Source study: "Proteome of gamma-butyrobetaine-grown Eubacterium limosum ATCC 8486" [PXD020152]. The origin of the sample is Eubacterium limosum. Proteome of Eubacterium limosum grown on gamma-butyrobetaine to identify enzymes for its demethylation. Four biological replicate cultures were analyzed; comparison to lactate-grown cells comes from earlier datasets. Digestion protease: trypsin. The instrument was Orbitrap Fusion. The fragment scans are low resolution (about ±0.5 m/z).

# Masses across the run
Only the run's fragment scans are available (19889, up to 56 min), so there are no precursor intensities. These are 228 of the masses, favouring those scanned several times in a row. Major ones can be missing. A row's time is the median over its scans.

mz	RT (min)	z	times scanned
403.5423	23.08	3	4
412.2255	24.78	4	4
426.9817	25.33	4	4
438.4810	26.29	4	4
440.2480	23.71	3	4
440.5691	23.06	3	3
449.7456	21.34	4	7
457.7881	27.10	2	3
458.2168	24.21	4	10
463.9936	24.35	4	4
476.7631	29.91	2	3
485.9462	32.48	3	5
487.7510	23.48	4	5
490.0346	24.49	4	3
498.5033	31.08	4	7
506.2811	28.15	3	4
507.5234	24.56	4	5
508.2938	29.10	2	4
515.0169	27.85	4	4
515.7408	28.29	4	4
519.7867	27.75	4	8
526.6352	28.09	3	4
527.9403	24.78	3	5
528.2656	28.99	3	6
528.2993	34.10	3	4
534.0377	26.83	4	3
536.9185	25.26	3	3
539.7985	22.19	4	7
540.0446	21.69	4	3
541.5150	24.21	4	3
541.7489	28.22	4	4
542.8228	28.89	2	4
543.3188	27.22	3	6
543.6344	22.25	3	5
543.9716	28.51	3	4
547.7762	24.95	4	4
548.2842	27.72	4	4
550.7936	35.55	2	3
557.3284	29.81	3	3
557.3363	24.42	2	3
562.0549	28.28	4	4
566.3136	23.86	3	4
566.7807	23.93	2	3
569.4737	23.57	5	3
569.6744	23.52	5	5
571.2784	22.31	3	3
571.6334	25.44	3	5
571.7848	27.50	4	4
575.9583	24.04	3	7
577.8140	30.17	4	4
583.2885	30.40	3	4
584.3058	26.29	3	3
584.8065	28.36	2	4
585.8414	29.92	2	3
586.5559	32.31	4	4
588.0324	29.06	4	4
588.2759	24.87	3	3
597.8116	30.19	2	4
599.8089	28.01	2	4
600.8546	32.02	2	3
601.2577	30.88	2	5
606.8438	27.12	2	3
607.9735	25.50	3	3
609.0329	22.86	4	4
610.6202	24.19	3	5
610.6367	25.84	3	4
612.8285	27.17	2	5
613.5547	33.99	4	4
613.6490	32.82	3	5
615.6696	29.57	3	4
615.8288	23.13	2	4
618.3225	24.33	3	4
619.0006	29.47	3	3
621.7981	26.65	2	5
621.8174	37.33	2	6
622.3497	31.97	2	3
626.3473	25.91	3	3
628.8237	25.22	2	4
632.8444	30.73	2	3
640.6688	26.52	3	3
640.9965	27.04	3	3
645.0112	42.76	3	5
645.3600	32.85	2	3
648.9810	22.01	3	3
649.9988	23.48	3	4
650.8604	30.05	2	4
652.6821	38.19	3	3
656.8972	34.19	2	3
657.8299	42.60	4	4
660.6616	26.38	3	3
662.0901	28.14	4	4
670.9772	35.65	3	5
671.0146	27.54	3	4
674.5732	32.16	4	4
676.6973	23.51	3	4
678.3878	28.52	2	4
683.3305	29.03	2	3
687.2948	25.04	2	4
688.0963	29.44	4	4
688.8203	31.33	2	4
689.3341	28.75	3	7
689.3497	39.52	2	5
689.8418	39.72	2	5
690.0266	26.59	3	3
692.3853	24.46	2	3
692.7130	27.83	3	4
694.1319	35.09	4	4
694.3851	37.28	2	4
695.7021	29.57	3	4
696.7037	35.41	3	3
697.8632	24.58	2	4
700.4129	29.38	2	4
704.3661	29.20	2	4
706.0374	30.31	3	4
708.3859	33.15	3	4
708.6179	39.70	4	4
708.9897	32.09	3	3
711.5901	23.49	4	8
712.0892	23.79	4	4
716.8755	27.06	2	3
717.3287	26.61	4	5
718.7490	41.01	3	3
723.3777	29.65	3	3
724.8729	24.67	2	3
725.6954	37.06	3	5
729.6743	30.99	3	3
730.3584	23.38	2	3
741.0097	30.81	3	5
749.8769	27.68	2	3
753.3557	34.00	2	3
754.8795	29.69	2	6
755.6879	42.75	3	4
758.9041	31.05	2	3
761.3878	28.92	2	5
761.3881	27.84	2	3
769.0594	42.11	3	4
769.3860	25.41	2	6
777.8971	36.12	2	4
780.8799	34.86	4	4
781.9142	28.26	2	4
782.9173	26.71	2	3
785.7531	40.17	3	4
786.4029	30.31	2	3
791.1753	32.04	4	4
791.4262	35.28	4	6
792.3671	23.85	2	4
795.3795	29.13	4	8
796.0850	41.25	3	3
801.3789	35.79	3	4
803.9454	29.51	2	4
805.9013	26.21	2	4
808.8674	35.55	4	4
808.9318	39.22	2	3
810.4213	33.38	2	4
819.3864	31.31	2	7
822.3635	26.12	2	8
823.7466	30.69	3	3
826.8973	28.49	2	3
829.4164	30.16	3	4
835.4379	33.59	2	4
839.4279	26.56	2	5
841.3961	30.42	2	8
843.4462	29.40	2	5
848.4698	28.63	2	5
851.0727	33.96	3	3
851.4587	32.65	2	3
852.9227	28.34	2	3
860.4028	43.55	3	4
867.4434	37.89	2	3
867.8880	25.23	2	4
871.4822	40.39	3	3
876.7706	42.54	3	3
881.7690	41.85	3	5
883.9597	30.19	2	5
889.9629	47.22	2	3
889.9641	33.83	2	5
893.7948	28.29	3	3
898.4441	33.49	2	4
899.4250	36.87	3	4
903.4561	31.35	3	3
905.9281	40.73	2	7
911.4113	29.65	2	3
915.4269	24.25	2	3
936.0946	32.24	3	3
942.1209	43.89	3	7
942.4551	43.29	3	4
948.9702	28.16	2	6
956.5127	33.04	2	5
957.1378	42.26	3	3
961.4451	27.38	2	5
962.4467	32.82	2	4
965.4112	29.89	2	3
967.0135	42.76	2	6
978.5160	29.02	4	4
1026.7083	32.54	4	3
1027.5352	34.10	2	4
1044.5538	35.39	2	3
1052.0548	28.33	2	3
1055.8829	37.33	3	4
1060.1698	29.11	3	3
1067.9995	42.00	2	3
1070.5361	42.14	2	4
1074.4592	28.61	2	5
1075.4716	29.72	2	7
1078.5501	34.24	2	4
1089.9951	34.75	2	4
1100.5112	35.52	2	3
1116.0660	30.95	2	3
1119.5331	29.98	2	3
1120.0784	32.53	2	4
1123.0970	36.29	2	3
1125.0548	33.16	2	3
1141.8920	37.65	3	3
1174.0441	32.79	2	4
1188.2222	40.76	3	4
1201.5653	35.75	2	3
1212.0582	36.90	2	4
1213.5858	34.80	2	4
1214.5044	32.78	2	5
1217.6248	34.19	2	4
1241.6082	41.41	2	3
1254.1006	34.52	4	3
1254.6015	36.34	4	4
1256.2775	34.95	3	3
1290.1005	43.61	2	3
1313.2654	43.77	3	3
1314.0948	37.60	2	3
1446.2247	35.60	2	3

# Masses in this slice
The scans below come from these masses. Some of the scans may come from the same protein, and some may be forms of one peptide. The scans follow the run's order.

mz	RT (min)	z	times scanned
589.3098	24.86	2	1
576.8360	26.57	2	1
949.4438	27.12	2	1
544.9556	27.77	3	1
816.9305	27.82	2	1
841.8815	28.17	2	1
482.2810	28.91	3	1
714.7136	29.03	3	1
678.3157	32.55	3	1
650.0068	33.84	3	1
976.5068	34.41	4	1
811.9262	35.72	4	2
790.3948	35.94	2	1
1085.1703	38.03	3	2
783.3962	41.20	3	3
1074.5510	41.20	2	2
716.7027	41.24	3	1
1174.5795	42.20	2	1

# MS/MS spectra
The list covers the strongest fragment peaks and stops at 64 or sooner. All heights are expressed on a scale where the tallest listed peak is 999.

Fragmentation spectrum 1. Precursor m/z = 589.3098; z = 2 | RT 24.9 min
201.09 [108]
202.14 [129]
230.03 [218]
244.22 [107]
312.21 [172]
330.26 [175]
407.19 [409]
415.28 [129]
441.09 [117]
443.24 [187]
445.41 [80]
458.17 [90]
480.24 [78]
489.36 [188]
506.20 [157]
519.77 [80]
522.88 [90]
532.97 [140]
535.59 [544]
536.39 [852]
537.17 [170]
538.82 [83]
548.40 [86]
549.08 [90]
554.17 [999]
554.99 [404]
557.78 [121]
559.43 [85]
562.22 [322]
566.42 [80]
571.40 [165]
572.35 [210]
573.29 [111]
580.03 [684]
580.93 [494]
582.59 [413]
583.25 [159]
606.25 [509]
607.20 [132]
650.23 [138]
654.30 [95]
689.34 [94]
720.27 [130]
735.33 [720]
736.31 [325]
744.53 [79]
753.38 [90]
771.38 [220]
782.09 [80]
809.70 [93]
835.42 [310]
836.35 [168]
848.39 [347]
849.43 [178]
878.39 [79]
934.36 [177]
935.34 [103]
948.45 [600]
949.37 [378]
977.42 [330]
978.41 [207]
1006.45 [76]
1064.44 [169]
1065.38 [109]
What it could be:
#1 ISEIEAQYPK [99%]
Identified fragments: 735.33 [y6], 580.03 [precursor-H2O(2+)], 606.25 [y5], 407.19 [y3], 848.39 [y7], 977.42 [y8], 736.31 [y6 13C], 771.38 [b7], 572.35 [b5], 978.41 [y8 13C], 489.36 [y8(2+)], 443.24 [b4], 849.43 [y7 13C], 934.36 [b8], 330.26 [b3], 312.21 [b3-H2O], 1064.44 [y9], 532.97 [y9(2+)], 607.20 [y5 13C], 415.28 [a4], 1065.38 [y9 13C], 201.09 [b2], 244.22 [y2], 935.34 [b8 13C], 753.38 [b7-H2O], 480.24 [y8-H2O(2+)]

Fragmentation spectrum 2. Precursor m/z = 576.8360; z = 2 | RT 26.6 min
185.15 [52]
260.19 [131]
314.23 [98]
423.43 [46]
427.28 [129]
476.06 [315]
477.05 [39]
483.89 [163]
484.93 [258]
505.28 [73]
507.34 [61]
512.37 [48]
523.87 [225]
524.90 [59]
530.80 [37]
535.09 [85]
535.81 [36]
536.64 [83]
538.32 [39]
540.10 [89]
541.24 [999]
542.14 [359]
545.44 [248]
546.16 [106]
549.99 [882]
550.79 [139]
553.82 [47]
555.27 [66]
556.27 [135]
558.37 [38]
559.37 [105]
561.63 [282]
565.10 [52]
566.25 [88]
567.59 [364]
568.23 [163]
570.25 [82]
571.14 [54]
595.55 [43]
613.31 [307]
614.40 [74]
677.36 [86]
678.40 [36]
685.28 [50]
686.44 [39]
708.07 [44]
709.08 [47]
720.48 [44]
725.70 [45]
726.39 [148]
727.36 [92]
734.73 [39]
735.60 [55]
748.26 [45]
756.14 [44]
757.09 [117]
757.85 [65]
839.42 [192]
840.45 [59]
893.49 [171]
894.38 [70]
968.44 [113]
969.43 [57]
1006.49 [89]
What it could be:
#1 ALELIHSELK [99%]
Identified fragments: 541.24 [y9(2+)], 567.59 [precursor-H2O(2+)], 613.31 [y5], 484.93 [y8(2+)], 839.42 [y7], 893.49 [b8], 726.39 [y6], 260.19 [y2], 427.28 [b4], 968.44 [y8], 314.23 [b3], 1006.49 [b9], 677.36 [b6], 614.40 [y5 13C], 894.38 [b8 13C], 840.45 [y7 13C], 969.43 [y8 13C], 185.15 [b2], 512.37 [a5], 678.40 [b6 13C]

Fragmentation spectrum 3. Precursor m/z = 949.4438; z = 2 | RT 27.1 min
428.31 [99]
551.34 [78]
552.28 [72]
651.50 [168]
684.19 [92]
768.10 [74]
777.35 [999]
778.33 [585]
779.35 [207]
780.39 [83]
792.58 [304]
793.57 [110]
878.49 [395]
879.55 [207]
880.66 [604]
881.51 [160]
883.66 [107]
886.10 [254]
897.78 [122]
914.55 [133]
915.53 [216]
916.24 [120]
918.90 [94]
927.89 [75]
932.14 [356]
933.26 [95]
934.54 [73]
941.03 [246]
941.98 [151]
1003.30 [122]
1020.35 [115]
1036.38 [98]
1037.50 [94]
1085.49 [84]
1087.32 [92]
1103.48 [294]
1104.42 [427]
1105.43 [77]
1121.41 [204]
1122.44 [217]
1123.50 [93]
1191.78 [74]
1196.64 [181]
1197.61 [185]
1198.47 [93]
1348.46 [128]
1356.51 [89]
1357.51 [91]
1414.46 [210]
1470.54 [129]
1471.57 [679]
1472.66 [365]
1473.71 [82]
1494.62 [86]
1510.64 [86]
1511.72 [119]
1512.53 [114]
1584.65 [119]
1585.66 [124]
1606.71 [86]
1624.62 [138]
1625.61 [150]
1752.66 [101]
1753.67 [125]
What it could be:
#1 GASVLGGC[+57.0215]C[+57.0215]GTTPEYIQK [99%]
Identified fragments: 777.35 [y6], 778.33 [y6 13C], 878.49 [y7], 792.58 [y14(2+)], 1103.48 [b12-H2O], 879.55 [y7 13C], 1121.41 [b12], 1196.64 [y10], 1470.54 [y13], 1020.35 [b11], 428.31 [b5], 1036.38 [y9], 684.19 [b8-H2O], 1357.51 [y11 13C], 1356.51 [y11], 1510.64 [b15], 551.34 [y4]

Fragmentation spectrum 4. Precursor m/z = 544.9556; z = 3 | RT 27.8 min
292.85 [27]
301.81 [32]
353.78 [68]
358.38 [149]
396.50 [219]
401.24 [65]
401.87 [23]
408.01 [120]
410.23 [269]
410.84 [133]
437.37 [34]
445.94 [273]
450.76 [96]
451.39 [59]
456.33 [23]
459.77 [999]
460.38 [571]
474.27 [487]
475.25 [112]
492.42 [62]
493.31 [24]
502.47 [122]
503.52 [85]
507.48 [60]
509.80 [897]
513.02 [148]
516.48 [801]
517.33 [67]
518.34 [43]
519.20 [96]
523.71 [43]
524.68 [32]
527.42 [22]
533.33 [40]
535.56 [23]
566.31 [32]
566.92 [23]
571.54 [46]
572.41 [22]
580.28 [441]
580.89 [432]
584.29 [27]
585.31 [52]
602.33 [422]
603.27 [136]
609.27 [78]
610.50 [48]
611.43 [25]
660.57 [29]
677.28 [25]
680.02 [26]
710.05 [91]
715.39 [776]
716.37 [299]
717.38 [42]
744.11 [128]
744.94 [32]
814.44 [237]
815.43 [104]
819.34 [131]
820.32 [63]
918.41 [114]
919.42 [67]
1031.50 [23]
What it could be:
#1 GHGGWGGPLVIQPTEK [90%]
Identified fragments: 459.77 [b10(2+)], 516.48 [b11(2+)], 715.39 [y6], 474.27 [y4], 580.28 [b12(2+)], 602.33 [y5], 716.37 [y6 13C], 410.23 [b9(2+)], 814.44 [y7], 358.38 [y6(2+)], 513.02 [y9(2+)], 603.27 [y5 13C], 819.34 [b9], 744.11 [b15(2+)], 408.01 [y7(2+)], 918.41 [b10], 475.25 [y4 13C], 815.43 [y7 13C], 450.76 [b10-H2O(2+)], 609.27 [b7], 353.78 [b8(2+)], 919.42 [b10 13C], 820.32 [b9 13C], 585.31 [y5-NH3], 584.29 [y5-H2O], 1031.50 [b11]

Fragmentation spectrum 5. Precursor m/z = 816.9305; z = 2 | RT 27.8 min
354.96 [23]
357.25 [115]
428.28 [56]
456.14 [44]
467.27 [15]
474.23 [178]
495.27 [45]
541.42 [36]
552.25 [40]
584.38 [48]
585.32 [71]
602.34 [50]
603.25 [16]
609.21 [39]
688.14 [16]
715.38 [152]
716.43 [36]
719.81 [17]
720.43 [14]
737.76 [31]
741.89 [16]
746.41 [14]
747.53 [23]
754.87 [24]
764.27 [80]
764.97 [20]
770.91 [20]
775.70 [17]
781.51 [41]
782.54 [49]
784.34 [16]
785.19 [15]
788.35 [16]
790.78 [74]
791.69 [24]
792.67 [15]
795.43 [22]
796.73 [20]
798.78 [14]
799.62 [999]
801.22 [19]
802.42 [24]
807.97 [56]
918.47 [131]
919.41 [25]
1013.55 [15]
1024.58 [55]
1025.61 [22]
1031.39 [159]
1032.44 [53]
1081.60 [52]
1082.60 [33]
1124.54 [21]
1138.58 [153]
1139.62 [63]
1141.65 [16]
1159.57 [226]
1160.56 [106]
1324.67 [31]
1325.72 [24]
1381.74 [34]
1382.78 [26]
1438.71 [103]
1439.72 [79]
Same neutral mass as scan 4, in a different charge state and at about the same time. Shared peaks include scan 4's b7, b10, b11, y4, y5 and y6.
What it could be:
#1 GHGGWGGPLVIQPTEK [99%]
Identified fragments: 1159.57 [b12], 474.23 [y4], 1031.39 [b11], 1138.58 [y11], 715.38 [y6], 918.47 [b10], 1160.56 [b12 13C], 1438.71 [y14], 1439.72 [y14 13C], 585.32 [y5-NH3], 1139.62 [y11 13C], 807.97 [precursor-H2O(2+)], 1024.58 [y9], 1032.44 [b11 13C], 1081.60 [y10], 602.34 [y5], 584.38 [y5-H2O], 495.27 [b5], 456.14 [y4-H2O], 552.25 [b6], 609.21 [b7], 541.42 [y10(2+)], 716.43 [y6 13C], 1381.74 [y13], 1082.60 [y10 13C], 1324.67 [y12], 1382.78 [y13 13C], 919.41 [b10 13C], 1325.72 [y12 13C], 1025.61 [y9 13C], 603.25 [y5 13C], 1013.55 [b11-H2O]

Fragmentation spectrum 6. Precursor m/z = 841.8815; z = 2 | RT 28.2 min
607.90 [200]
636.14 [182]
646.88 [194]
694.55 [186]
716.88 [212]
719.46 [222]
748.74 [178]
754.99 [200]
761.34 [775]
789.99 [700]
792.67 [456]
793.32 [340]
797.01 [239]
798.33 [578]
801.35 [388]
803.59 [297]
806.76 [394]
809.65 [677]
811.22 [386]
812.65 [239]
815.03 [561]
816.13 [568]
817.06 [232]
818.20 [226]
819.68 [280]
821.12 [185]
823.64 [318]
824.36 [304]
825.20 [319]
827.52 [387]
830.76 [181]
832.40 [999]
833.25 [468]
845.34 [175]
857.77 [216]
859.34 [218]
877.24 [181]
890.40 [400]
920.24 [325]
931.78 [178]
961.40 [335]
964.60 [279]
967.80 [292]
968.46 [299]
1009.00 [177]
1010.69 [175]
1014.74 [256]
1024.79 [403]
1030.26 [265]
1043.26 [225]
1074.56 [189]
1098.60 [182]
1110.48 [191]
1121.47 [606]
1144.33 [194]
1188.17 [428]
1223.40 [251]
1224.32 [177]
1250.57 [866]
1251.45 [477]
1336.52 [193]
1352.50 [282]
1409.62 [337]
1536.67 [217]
What it could be:
#1 GYLVEC[+57.0215]AEN[+0.9840]GEEALK [85%]
#2 something unlisted [15%]
Identified fragments: 1250.57 [y11], 761.34 [y7], 1121.47 [y10], 1251.45 [y11 13C], 890.40 [y8], 793.32 [b7], 961.40 [y9], 1352.50 [b12], 1223.40 [b11], 1536.67 [b14], 1224.32 [b11 13C]

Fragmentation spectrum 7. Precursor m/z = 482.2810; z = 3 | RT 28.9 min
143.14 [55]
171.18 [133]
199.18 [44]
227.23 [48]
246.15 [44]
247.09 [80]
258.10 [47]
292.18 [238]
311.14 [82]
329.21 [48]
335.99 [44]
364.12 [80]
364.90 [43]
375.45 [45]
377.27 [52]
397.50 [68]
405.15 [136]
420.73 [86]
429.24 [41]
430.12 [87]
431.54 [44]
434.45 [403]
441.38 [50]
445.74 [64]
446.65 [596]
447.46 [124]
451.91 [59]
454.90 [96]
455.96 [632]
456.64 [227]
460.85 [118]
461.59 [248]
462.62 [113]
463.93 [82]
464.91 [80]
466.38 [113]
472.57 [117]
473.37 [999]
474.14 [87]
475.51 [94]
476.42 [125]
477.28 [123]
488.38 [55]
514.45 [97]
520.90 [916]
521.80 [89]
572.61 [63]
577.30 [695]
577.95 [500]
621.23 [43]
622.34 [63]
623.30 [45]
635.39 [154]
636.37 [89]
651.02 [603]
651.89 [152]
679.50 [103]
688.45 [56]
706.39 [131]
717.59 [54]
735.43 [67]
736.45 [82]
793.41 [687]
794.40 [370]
What it could be:
#1 SGFISIIGRPNVGK [99%]
Identified fragments: 520.90 [y10(2+)], 577.30 [y11(2+)], 651.02 [y12(2+)], 434.45 [y12(3+)], 292.18 [b3], 405.15 [b4], 476.42 [precursor-H2O(3+)], 466.38 [b9(2+)], 679.50 [y13(2+)], 514.45 [y5], 420.73 [y8(2+)], 364.12 [y7(2+)]

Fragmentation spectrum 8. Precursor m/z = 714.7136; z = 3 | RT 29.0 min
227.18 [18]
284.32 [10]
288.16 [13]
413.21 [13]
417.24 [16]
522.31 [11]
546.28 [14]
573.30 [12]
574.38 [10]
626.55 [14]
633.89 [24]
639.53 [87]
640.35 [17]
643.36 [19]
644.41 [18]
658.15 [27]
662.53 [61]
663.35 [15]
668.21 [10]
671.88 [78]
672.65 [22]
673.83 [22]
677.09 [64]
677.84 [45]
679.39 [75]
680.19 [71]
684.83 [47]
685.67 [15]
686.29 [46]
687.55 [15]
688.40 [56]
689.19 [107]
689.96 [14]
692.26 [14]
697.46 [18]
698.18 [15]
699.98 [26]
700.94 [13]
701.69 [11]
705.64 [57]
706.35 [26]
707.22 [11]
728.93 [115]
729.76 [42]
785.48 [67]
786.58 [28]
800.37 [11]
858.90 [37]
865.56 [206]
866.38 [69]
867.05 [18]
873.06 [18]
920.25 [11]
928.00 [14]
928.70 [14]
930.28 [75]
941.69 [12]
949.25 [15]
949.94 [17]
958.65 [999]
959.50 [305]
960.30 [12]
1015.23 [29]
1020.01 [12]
What it could be:
#1 IIGEC[+57.0215]INPTTNAALKEELR [99%]
Identified fragments: 958.65 [y17(2+)], 865.56 [y15(2+)], 728.93 [y13(2+)], 639.53 [y17(3+)], 671.88 [y12(2+)], 930.28 [y16(2+)], 785.48 [y14(2+)], 686.29 [b6], 1015.23 [y18(2+)]

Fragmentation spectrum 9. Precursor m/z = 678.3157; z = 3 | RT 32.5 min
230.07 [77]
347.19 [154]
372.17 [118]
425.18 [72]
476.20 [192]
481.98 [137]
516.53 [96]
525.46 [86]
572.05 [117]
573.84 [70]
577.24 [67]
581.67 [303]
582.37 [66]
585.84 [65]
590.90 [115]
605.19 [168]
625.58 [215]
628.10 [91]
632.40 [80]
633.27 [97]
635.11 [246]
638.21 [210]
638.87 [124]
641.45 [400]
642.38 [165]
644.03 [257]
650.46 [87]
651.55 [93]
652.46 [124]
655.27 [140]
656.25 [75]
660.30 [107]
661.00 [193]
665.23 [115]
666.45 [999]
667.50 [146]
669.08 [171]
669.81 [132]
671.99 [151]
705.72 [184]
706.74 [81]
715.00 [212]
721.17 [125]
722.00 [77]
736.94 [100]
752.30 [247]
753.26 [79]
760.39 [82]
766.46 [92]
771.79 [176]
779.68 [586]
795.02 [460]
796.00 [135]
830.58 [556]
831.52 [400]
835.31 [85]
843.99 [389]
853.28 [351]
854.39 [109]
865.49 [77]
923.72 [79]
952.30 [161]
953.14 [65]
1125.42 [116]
What it could be:
#1 EHSDLPVIASMTFEEN[+0.9840]GR [95%]
Identified fragments: 779.68 [b14(2+)], 641.45 [b12(2+)], 843.99 [b15(2+)], 853.28 [y7], 581.67 [b11-H2O(2+)], 752.30 [y6], 715.00 [b13(2+)], 476.20 [y4], 605.19 [y5], 952.30 [y17(2+)], 347.19 [y3], 481.98 [b9(2+)], 572.05 [y10(2+)], 1125.42 [y10-NH3], 590.90 [b11(2+)], 854.39 [y7 13C], 525.46 [b10(2+)], 835.31 [y7-H2O], 760.39 [b7-H2O], 632.40 [b12-H2O(2+)], 753.26 [y6 13C]

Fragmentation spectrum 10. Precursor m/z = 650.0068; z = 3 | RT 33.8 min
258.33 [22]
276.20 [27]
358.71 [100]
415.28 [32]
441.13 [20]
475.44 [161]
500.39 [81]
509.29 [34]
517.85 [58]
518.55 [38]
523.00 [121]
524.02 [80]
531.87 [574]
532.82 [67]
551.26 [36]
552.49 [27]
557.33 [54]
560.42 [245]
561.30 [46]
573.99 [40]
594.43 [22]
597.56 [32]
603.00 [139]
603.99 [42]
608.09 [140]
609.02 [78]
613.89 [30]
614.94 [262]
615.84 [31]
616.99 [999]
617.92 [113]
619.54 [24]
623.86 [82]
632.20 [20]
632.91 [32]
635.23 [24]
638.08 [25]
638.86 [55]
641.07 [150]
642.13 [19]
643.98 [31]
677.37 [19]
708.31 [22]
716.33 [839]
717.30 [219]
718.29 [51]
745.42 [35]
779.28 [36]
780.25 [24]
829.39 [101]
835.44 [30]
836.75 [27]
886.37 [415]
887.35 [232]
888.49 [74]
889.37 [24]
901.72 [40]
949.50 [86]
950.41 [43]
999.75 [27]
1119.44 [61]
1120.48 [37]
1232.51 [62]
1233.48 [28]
What it could be:
#1 EGAHVLDINLGLPDIDEK [99%]
Identified fragments: 616.99 [b12(2+)], 716.33 [y6], 531.87 [b10(2+)], 886.37 [y8], 560.42 [b11(2+)], 887.35 [y8 13C], 717.30 [y6 13C], 475.44 [b9(2+)], 523.00 [b10-H2O(2+)], 829.39 [y7], 358.71 [y6(2+)], 949.50 [b9], 500.39 [y9(2+)], 1232.51 [b12], 1119.44 [b11], 557.33 [y10(2+)], 950.41 [b9 13C], 1120.48 [b11 13C], 779.28 [b15(2+)], 415.28 [y7(2+)], 613.89 [y11(2+)], 835.44 [b8], 1233.48 [b12 13C], 276.20 [y2]

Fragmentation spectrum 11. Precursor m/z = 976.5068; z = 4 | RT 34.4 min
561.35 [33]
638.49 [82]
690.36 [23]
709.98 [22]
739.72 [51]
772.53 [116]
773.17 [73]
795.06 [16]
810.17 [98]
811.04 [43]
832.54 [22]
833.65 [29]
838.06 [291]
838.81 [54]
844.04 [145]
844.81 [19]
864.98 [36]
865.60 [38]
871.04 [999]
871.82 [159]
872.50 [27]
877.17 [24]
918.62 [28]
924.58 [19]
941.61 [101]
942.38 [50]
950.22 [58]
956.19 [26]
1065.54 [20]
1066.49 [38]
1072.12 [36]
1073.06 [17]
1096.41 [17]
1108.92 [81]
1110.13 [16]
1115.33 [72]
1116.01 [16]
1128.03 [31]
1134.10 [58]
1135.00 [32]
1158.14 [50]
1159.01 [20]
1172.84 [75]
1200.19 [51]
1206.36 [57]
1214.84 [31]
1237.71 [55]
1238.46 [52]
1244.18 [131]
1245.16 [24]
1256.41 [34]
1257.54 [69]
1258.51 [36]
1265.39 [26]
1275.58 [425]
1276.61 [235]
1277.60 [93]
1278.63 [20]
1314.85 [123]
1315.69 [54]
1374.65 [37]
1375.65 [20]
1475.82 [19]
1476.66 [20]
What it could be:
#1 TEPGFKGDTATGANKPATLETGAVITVPLFVEEGDTIR [90%]
Identified fragments: 871.04 [b27-H2O(3+)], 1275.58 [y11], 1276.61 [y11 13C], 844.04 [b26(3+)], 1314.85 [b27(2+)], 772.53 [b24(3+)], 810.17 [b25(3+)], 638.49 [y11(2+)], 1108.92 [b23(2+)], 1158.14 [b24(2+)], 1374.65 [y12], 561.35 [y5], 918.62 [y8], 1265.39 [b26(2+)], 690.36 [y6], 832.54 [b8], 1375.65 [y12 13C], 1065.54 [y9]

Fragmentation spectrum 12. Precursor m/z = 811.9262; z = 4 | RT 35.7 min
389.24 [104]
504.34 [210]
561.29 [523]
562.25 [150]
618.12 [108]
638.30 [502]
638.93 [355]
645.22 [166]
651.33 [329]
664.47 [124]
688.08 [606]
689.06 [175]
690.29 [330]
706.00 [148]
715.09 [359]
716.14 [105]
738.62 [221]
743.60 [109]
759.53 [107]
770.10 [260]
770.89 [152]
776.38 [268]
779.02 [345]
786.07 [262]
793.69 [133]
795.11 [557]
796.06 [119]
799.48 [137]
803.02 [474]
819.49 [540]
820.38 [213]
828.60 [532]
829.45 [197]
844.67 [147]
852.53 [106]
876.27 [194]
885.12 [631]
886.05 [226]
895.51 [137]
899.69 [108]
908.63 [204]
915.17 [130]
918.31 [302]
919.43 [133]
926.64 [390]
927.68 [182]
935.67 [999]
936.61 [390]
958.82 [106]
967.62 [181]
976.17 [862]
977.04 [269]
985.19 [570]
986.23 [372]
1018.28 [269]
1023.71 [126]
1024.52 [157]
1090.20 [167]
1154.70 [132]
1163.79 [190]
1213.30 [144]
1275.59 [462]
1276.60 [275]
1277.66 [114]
What it could be:
#1 GDTATGANKPATLETGAVITVPLFVEEGDTIR isolated at M+1 [99%]
Identified fragments: 935.67 [b20(2+)], 976.17 [b21-H2O(2+)], 885.12 [b19(2+)], 688.08 [b8 or y12(2+)], 985.19 [b21(2+)], 795.11 [y14(2+)], 819.49 [y7], 828.60 [b18(2+)], 561.29 [y5], 638.30 [y11(2+)], 1275.59 [y11], 926.64 [b20-H2O(2+)], 715.09 [b15(2+)], 779.02 [b17(2+)], 690.29 [y6], 918.31 [y8], 1276.60 [y11 13C], 738.62 [y13(2+)], 820.38 [y7 13C], 504.34 [y4], 908.63 [y17(2+)], 1163.79 [b24(2+)], 1090.20 [b23(2+)], 1024.52 [b22-H2O(2+) or y30(3+)], 562.25 [y5 13C], 844.67 [y15(2+)], 1213.30 [b25(2+)], 919.43 [y8 13C], 1154.70 [b24-H2O(2+)], 1023.71 [y19(2+)], 664.47 [b14(2+)], 743.60 [b16(2+)], 389.24 [y3]

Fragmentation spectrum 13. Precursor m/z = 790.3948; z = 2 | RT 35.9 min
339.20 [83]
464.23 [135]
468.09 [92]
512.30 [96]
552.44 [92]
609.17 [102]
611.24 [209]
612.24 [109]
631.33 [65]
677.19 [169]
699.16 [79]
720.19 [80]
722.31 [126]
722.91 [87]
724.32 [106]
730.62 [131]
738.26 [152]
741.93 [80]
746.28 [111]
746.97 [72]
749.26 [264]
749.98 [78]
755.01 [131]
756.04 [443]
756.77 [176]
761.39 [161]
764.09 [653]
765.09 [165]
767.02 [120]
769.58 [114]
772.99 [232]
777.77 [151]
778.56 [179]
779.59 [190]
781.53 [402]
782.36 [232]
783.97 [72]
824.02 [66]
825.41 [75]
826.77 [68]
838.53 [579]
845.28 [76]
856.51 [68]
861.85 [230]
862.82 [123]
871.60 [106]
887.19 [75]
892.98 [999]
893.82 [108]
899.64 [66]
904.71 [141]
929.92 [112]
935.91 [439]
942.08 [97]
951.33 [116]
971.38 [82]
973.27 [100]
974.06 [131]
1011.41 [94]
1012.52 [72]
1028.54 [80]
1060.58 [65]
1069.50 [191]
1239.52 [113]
What it could be:
#1 NIIDIDATIFC[+57.0215]ER [99%]
Identified fragments: 838.53 [b8-H2O], 781.53 [precursor-H2O(2+)], 611.24 [y4], 738.26 [b7-NH3], 464.23 [y3], 1239.52 [y10], 612.24 [y4 13C], 724.32 [y5], 1011.41 [y8], 552.44 [b5-NH3], 825.41 [y6], 1012.52 [y8 13C], 856.51 [b8]

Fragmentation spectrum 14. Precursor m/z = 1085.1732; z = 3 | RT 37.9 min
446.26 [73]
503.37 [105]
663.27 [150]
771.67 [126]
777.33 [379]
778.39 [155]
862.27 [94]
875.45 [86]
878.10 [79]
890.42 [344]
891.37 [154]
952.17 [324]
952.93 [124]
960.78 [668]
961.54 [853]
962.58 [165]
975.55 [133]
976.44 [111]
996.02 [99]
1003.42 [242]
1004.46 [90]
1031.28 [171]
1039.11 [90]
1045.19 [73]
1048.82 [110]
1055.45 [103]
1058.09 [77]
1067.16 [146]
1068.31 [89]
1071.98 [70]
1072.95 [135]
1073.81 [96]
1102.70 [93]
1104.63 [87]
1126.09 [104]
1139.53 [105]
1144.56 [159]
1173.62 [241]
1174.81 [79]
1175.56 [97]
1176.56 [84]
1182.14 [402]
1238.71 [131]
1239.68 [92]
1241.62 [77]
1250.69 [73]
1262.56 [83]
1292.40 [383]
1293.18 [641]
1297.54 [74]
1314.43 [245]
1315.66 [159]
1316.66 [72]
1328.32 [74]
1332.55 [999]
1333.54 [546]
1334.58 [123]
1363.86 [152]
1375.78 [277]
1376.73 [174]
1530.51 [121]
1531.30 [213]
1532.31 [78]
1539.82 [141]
What it could be:
#1 LTGAEAIDGFSNGVPDDEMAC[+57.0215]VIINC[+57.0215]GGTLR isolated at M+1 [90%]
Identified fragments: 1332.55 [b14], 960.78 [y17(2+) or b19(2+)], 1182.14 [b23(2+)], 777.33 [y7], 890.42 [y8], 1375.78 [b26(2+)], 1003.42 [y9], 778.39 [y7 13C], 891.37 [y8 13C], 663.27 [y6], 1539.82 [b30(2+)], 975.55 [b10], 1238.71 [b24(2+)], 1139.53 [y21(2+)], 503.37 [y5], 996.02 [b20(2+)], 1039.11 [y19(2+)], 1004.46 [y9 13C], 1262.56 [y11], 1241.62 [y23(2+)], 446.26 [y4]

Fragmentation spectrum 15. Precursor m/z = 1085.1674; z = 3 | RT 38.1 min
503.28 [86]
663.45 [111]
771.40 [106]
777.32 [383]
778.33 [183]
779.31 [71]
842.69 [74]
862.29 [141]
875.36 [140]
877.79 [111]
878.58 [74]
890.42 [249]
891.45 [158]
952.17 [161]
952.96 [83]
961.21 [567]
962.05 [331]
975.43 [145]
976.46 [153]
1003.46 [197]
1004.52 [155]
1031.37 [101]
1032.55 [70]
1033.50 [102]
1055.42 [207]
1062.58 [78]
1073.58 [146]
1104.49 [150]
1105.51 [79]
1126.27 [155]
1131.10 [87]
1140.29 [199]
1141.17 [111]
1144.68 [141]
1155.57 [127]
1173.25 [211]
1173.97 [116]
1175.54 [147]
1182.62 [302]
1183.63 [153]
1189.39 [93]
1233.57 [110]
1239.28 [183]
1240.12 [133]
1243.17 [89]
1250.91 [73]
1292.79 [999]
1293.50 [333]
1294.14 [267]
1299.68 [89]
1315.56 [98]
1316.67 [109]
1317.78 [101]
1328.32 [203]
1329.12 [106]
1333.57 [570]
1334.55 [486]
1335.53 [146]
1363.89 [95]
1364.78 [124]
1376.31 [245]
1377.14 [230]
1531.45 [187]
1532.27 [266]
What it could be:
#1 LTGAEAIDGFSN[+0.9840]GVPDDEMAC[+57.0215]VIINC[+57.0215]GGTLR [35%]
#2 something unlisted [65%]
Identified fragments: 1333.57 [b14 or y12], 961.21 [y17(2+) or b19(2+)], 777.32 [y7], 1182.62 [b23(2+)], 890.42 [y8], 1376.31 [b26(2+)], 1140.29 [y21(2+)], 1003.46 [y9], 778.33 [y7 13C], 1239.28 [b24(2+)], 891.45 [y8 13C], 1004.52 [y9 13C], 1126.27 [b22(2+)], 975.43 [b10], 771.40 [b8], 1315.56 [b14-H2O or y12-H2O], 1299.68 [y24(2+)], 1131.10 [y21-H2O(2+)], 503.28 [y5], 1062.58 [b11]

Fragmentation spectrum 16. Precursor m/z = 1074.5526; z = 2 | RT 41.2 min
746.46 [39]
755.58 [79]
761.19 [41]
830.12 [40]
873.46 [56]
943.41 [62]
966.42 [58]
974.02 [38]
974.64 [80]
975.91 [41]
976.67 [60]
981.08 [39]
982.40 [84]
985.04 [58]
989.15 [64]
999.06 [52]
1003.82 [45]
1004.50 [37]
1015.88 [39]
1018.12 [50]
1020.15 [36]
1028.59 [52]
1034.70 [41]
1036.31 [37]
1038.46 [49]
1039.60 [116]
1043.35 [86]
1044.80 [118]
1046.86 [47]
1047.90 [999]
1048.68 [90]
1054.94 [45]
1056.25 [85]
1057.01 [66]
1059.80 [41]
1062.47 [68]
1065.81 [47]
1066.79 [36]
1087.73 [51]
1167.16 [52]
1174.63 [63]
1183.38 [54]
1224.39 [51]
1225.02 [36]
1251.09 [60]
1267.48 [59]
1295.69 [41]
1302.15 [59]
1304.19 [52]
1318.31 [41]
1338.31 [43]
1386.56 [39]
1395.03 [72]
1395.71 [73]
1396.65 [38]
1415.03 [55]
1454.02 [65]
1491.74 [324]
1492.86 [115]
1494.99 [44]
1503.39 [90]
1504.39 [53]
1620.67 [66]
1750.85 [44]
What it could be:
#1 IALTEEPFC[+57.0215]LTEVIEDIR [99%]
Identified fragments: 1491.74 [y12], 1492.86 [y12 13C], 1043.35 [b9-H2O], 982.40 [y16(2+)], 974.64 [y8], 1620.67 [y13], 1174.63 [b10], 1087.73 [y9]

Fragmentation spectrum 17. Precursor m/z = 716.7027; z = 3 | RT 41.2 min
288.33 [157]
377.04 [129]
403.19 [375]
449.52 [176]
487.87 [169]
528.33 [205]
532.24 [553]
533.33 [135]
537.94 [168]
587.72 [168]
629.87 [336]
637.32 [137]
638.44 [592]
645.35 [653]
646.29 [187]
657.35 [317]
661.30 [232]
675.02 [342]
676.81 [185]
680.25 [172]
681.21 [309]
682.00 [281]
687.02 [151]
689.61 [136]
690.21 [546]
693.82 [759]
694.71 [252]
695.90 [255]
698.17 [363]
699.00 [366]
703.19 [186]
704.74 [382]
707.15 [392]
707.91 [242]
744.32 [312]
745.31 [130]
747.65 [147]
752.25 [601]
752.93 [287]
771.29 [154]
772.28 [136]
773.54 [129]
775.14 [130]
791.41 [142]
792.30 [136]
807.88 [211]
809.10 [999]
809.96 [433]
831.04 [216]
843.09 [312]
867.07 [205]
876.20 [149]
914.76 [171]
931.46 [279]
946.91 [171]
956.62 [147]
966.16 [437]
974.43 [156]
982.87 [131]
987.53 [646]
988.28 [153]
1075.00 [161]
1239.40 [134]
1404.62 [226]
What it could be:
#1 IALTEEPFC[+57.0215]LTEVIEDIR [99%]
Identified fragments: 809.10 [b14(2+)], 693.82 [b12-H2O(2+)], 645.35 [y5], 987.53 [b17(2+)], 752.25 [b13(2+)], 638.44 [b11(2+)], 532.24 [y4], 403.19 [y3], 698.17 [y11(2+)], 657.35 [b6], 744.32 [y6], 1404.62 [b12], 528.33 [b5], 646.29 [y5 13C], 487.87 [y8(2+)], 587.72 [b10(2+)], 974.43 [y8], 533.33 [y4 13C], 982.87 [y16(2+)], 745.31 [y6 13C]

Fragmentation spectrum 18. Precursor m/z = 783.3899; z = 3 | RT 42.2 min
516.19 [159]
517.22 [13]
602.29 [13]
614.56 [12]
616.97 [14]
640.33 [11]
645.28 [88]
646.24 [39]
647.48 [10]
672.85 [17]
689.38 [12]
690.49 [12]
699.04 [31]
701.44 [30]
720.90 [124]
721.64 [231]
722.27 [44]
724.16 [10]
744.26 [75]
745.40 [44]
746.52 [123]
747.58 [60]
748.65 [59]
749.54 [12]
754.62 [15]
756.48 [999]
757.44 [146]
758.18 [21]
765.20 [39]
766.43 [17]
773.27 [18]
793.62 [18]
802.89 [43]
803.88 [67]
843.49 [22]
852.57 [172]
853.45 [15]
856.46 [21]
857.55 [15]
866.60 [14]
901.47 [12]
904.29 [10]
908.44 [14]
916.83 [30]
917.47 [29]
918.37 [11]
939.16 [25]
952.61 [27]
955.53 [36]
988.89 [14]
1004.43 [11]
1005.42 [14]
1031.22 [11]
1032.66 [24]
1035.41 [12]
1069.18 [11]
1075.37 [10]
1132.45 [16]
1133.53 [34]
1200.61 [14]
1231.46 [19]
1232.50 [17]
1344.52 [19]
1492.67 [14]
What it could be:
#1 SAEDTISDVDVVLFLVEPEDR [99%]
Identified fragments: 756.48 [y13-H2O(2+)], 852.57 [b16(2+)], 516.19 [y4], 746.52 [b14(2+)], 645.28 [y5], 744.26 [y6], 745.40 [y6 13C], 802.89 [b15(2+)], 646.24 [y5 13C], 916.83 [b17(2+)], 843.49 [b16-H2O(2+)], 517.22 [y4 13C]

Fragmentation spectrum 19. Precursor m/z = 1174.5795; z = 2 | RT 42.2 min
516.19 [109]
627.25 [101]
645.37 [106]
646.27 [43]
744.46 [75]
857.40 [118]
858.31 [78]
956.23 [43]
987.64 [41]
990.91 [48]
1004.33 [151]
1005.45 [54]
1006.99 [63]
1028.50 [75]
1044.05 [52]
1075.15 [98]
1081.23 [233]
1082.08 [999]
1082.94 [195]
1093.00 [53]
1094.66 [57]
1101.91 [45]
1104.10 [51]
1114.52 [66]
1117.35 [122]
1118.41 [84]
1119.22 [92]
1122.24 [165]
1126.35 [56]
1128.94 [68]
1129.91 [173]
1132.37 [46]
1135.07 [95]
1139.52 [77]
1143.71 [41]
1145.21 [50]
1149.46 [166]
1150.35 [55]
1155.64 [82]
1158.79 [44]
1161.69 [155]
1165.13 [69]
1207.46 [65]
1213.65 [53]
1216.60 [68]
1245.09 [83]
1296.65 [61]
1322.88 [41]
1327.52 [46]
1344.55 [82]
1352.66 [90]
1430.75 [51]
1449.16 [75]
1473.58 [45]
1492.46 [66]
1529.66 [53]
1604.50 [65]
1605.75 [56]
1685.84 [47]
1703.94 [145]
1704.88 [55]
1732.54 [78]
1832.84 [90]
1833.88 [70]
The same neutral mass as scan 18, in a different charge state and at about the same time. Shared peaks include scan 18's y4, y5 and y6.
What it could be:
#1 SAEDTISDVDVVLFLVEPEDR [90%]
Identified fragments: 1122.24 [y20-H2O(2+)], 1004.33 [y8], 1703.94 [b16], 1117.35 [y9], 857.40 [y7], 516.19 [y4], 645.37 [y5], 627.25 [y5-H2O], 1832.84 [b17], 1118.41 [y9 13C], 1344.55 [b13], 858.31 [y7 13C], 744.46 [y6], 1833.88 [b17 13C], 1216.60 [y10], 1114.52 [b11-H2O], 1704.88 [b16 13C], 1213.65 [b12-H2O], 1529.66 [y13], 1430.75 [y12], 1685.84 [b16-H2O], 1132.37 [b11], 1473.58 [b14-H2O], 646.27 [y5 13C]

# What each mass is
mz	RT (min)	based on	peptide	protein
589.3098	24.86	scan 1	ISEIEAQYPK	Uncharacterized protein (A0AAC9QXN9)
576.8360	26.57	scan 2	ALELIHSELK	Methionine synthase (A0AAC9W2B6)
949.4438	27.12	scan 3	GASVLGGC[+57.0215]C[+57.0215]GTTPEYIQK	Methionine synthase (A0AAC9W2B6)
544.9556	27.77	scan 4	GHGGWGGPLVIQPTEK	PTS glucitol/sorbitol transporter subunit IIB (A0AAC9W1J6)
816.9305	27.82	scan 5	GHGGWGGPLVIQPTEK	PTS glucitol/sorbitol transporter subunit IIB (A0AAC9W1J6)
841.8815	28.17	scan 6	GYLVEC[+57.0215]AEN[+0.9840]GEEALK	Stage 0 sporulation protein A homolog (A0ABT5UL79)
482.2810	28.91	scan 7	SGFISIIGRPNVGK	era
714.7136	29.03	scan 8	IIGEC[+57.0215]INPTTNAALKEELR	Methionine synthase (A0AAC9W2B6)
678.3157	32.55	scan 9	EHSDLPVIASMTFEEN[+0.9840]GR	Methionine synthase (A0AAC9W2B6)
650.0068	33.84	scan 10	EGAHVLDINLGLPDIDEK	Methionine synthase (A0AAC9W2B6)
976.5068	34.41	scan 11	TEPGFKGDTATGANKPATLETGAVITVPLFVEEGDTIR	efp
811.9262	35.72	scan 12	GDTATGANKPATLETGAVITVPLFVEEGDTIR isolated at M+1	efp
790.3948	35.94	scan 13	NIIDIDATIFC[+57.0215]ER	era
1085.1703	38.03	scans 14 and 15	LTGAEAIDGFSNGVPDDEMAC[+57.0215]VIINC[+57.0215]GGTLR isolated at M+1	PTS glucitol/sorbitol transporter subunit IIB (A0AAC9W1J6)
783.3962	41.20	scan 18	SAEDTISDVDVVLFLVEPEDR	era
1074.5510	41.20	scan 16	IALTEEPFC[+57.0215]LTEVIEDIR	Stage 0 sporulation protein A homolog (A0ABT5UL79)
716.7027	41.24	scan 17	IALTEEPFC[+57.0215]LTEVIEDIR	Stage 0 sporulation protein A homolog (A0ABT5UL79)
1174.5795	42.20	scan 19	SAEDTISDVDVVLFLVEPEDR	era

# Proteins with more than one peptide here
- Scans 2, 3, 8, 9 and 10: 5 peptides of Methionine synthase (B2M23_08240, A0AAC9W2B6). These scans cover residues 158-175, 259-276, 316-334, 351-368 and 493-502 of its 791 residues.
- Scans 4, 5 and 14: 2 peptides of PTS glucitol/sorbitol transporter subunit IIB (B2M23_04055, A0AAC9W1J6). These scans cover residues 10-25 and 47-77 of its 322 residues. Scan 15 may belong here too.
- Scans 6, 16 and 17: 2 peptides of Stage 0 sporulation protein A homolog (PTZ04_00150, A0ABT5UL79). These scans cover residues 618-635 and 832-846 of its 933 residues.
- Scans 7, 13, 18 and 19: 3 peptides of GTPase Era (era, A0AAC9QXW8). These scans cover residues 13-26, 85-105 and 232-244 of its 304 residues.
- Scans 11 and 12: 2 peptides of Elongation factor P (efp, A0AAC9QU78). These scans cover residues 136-173 of its 185 residues.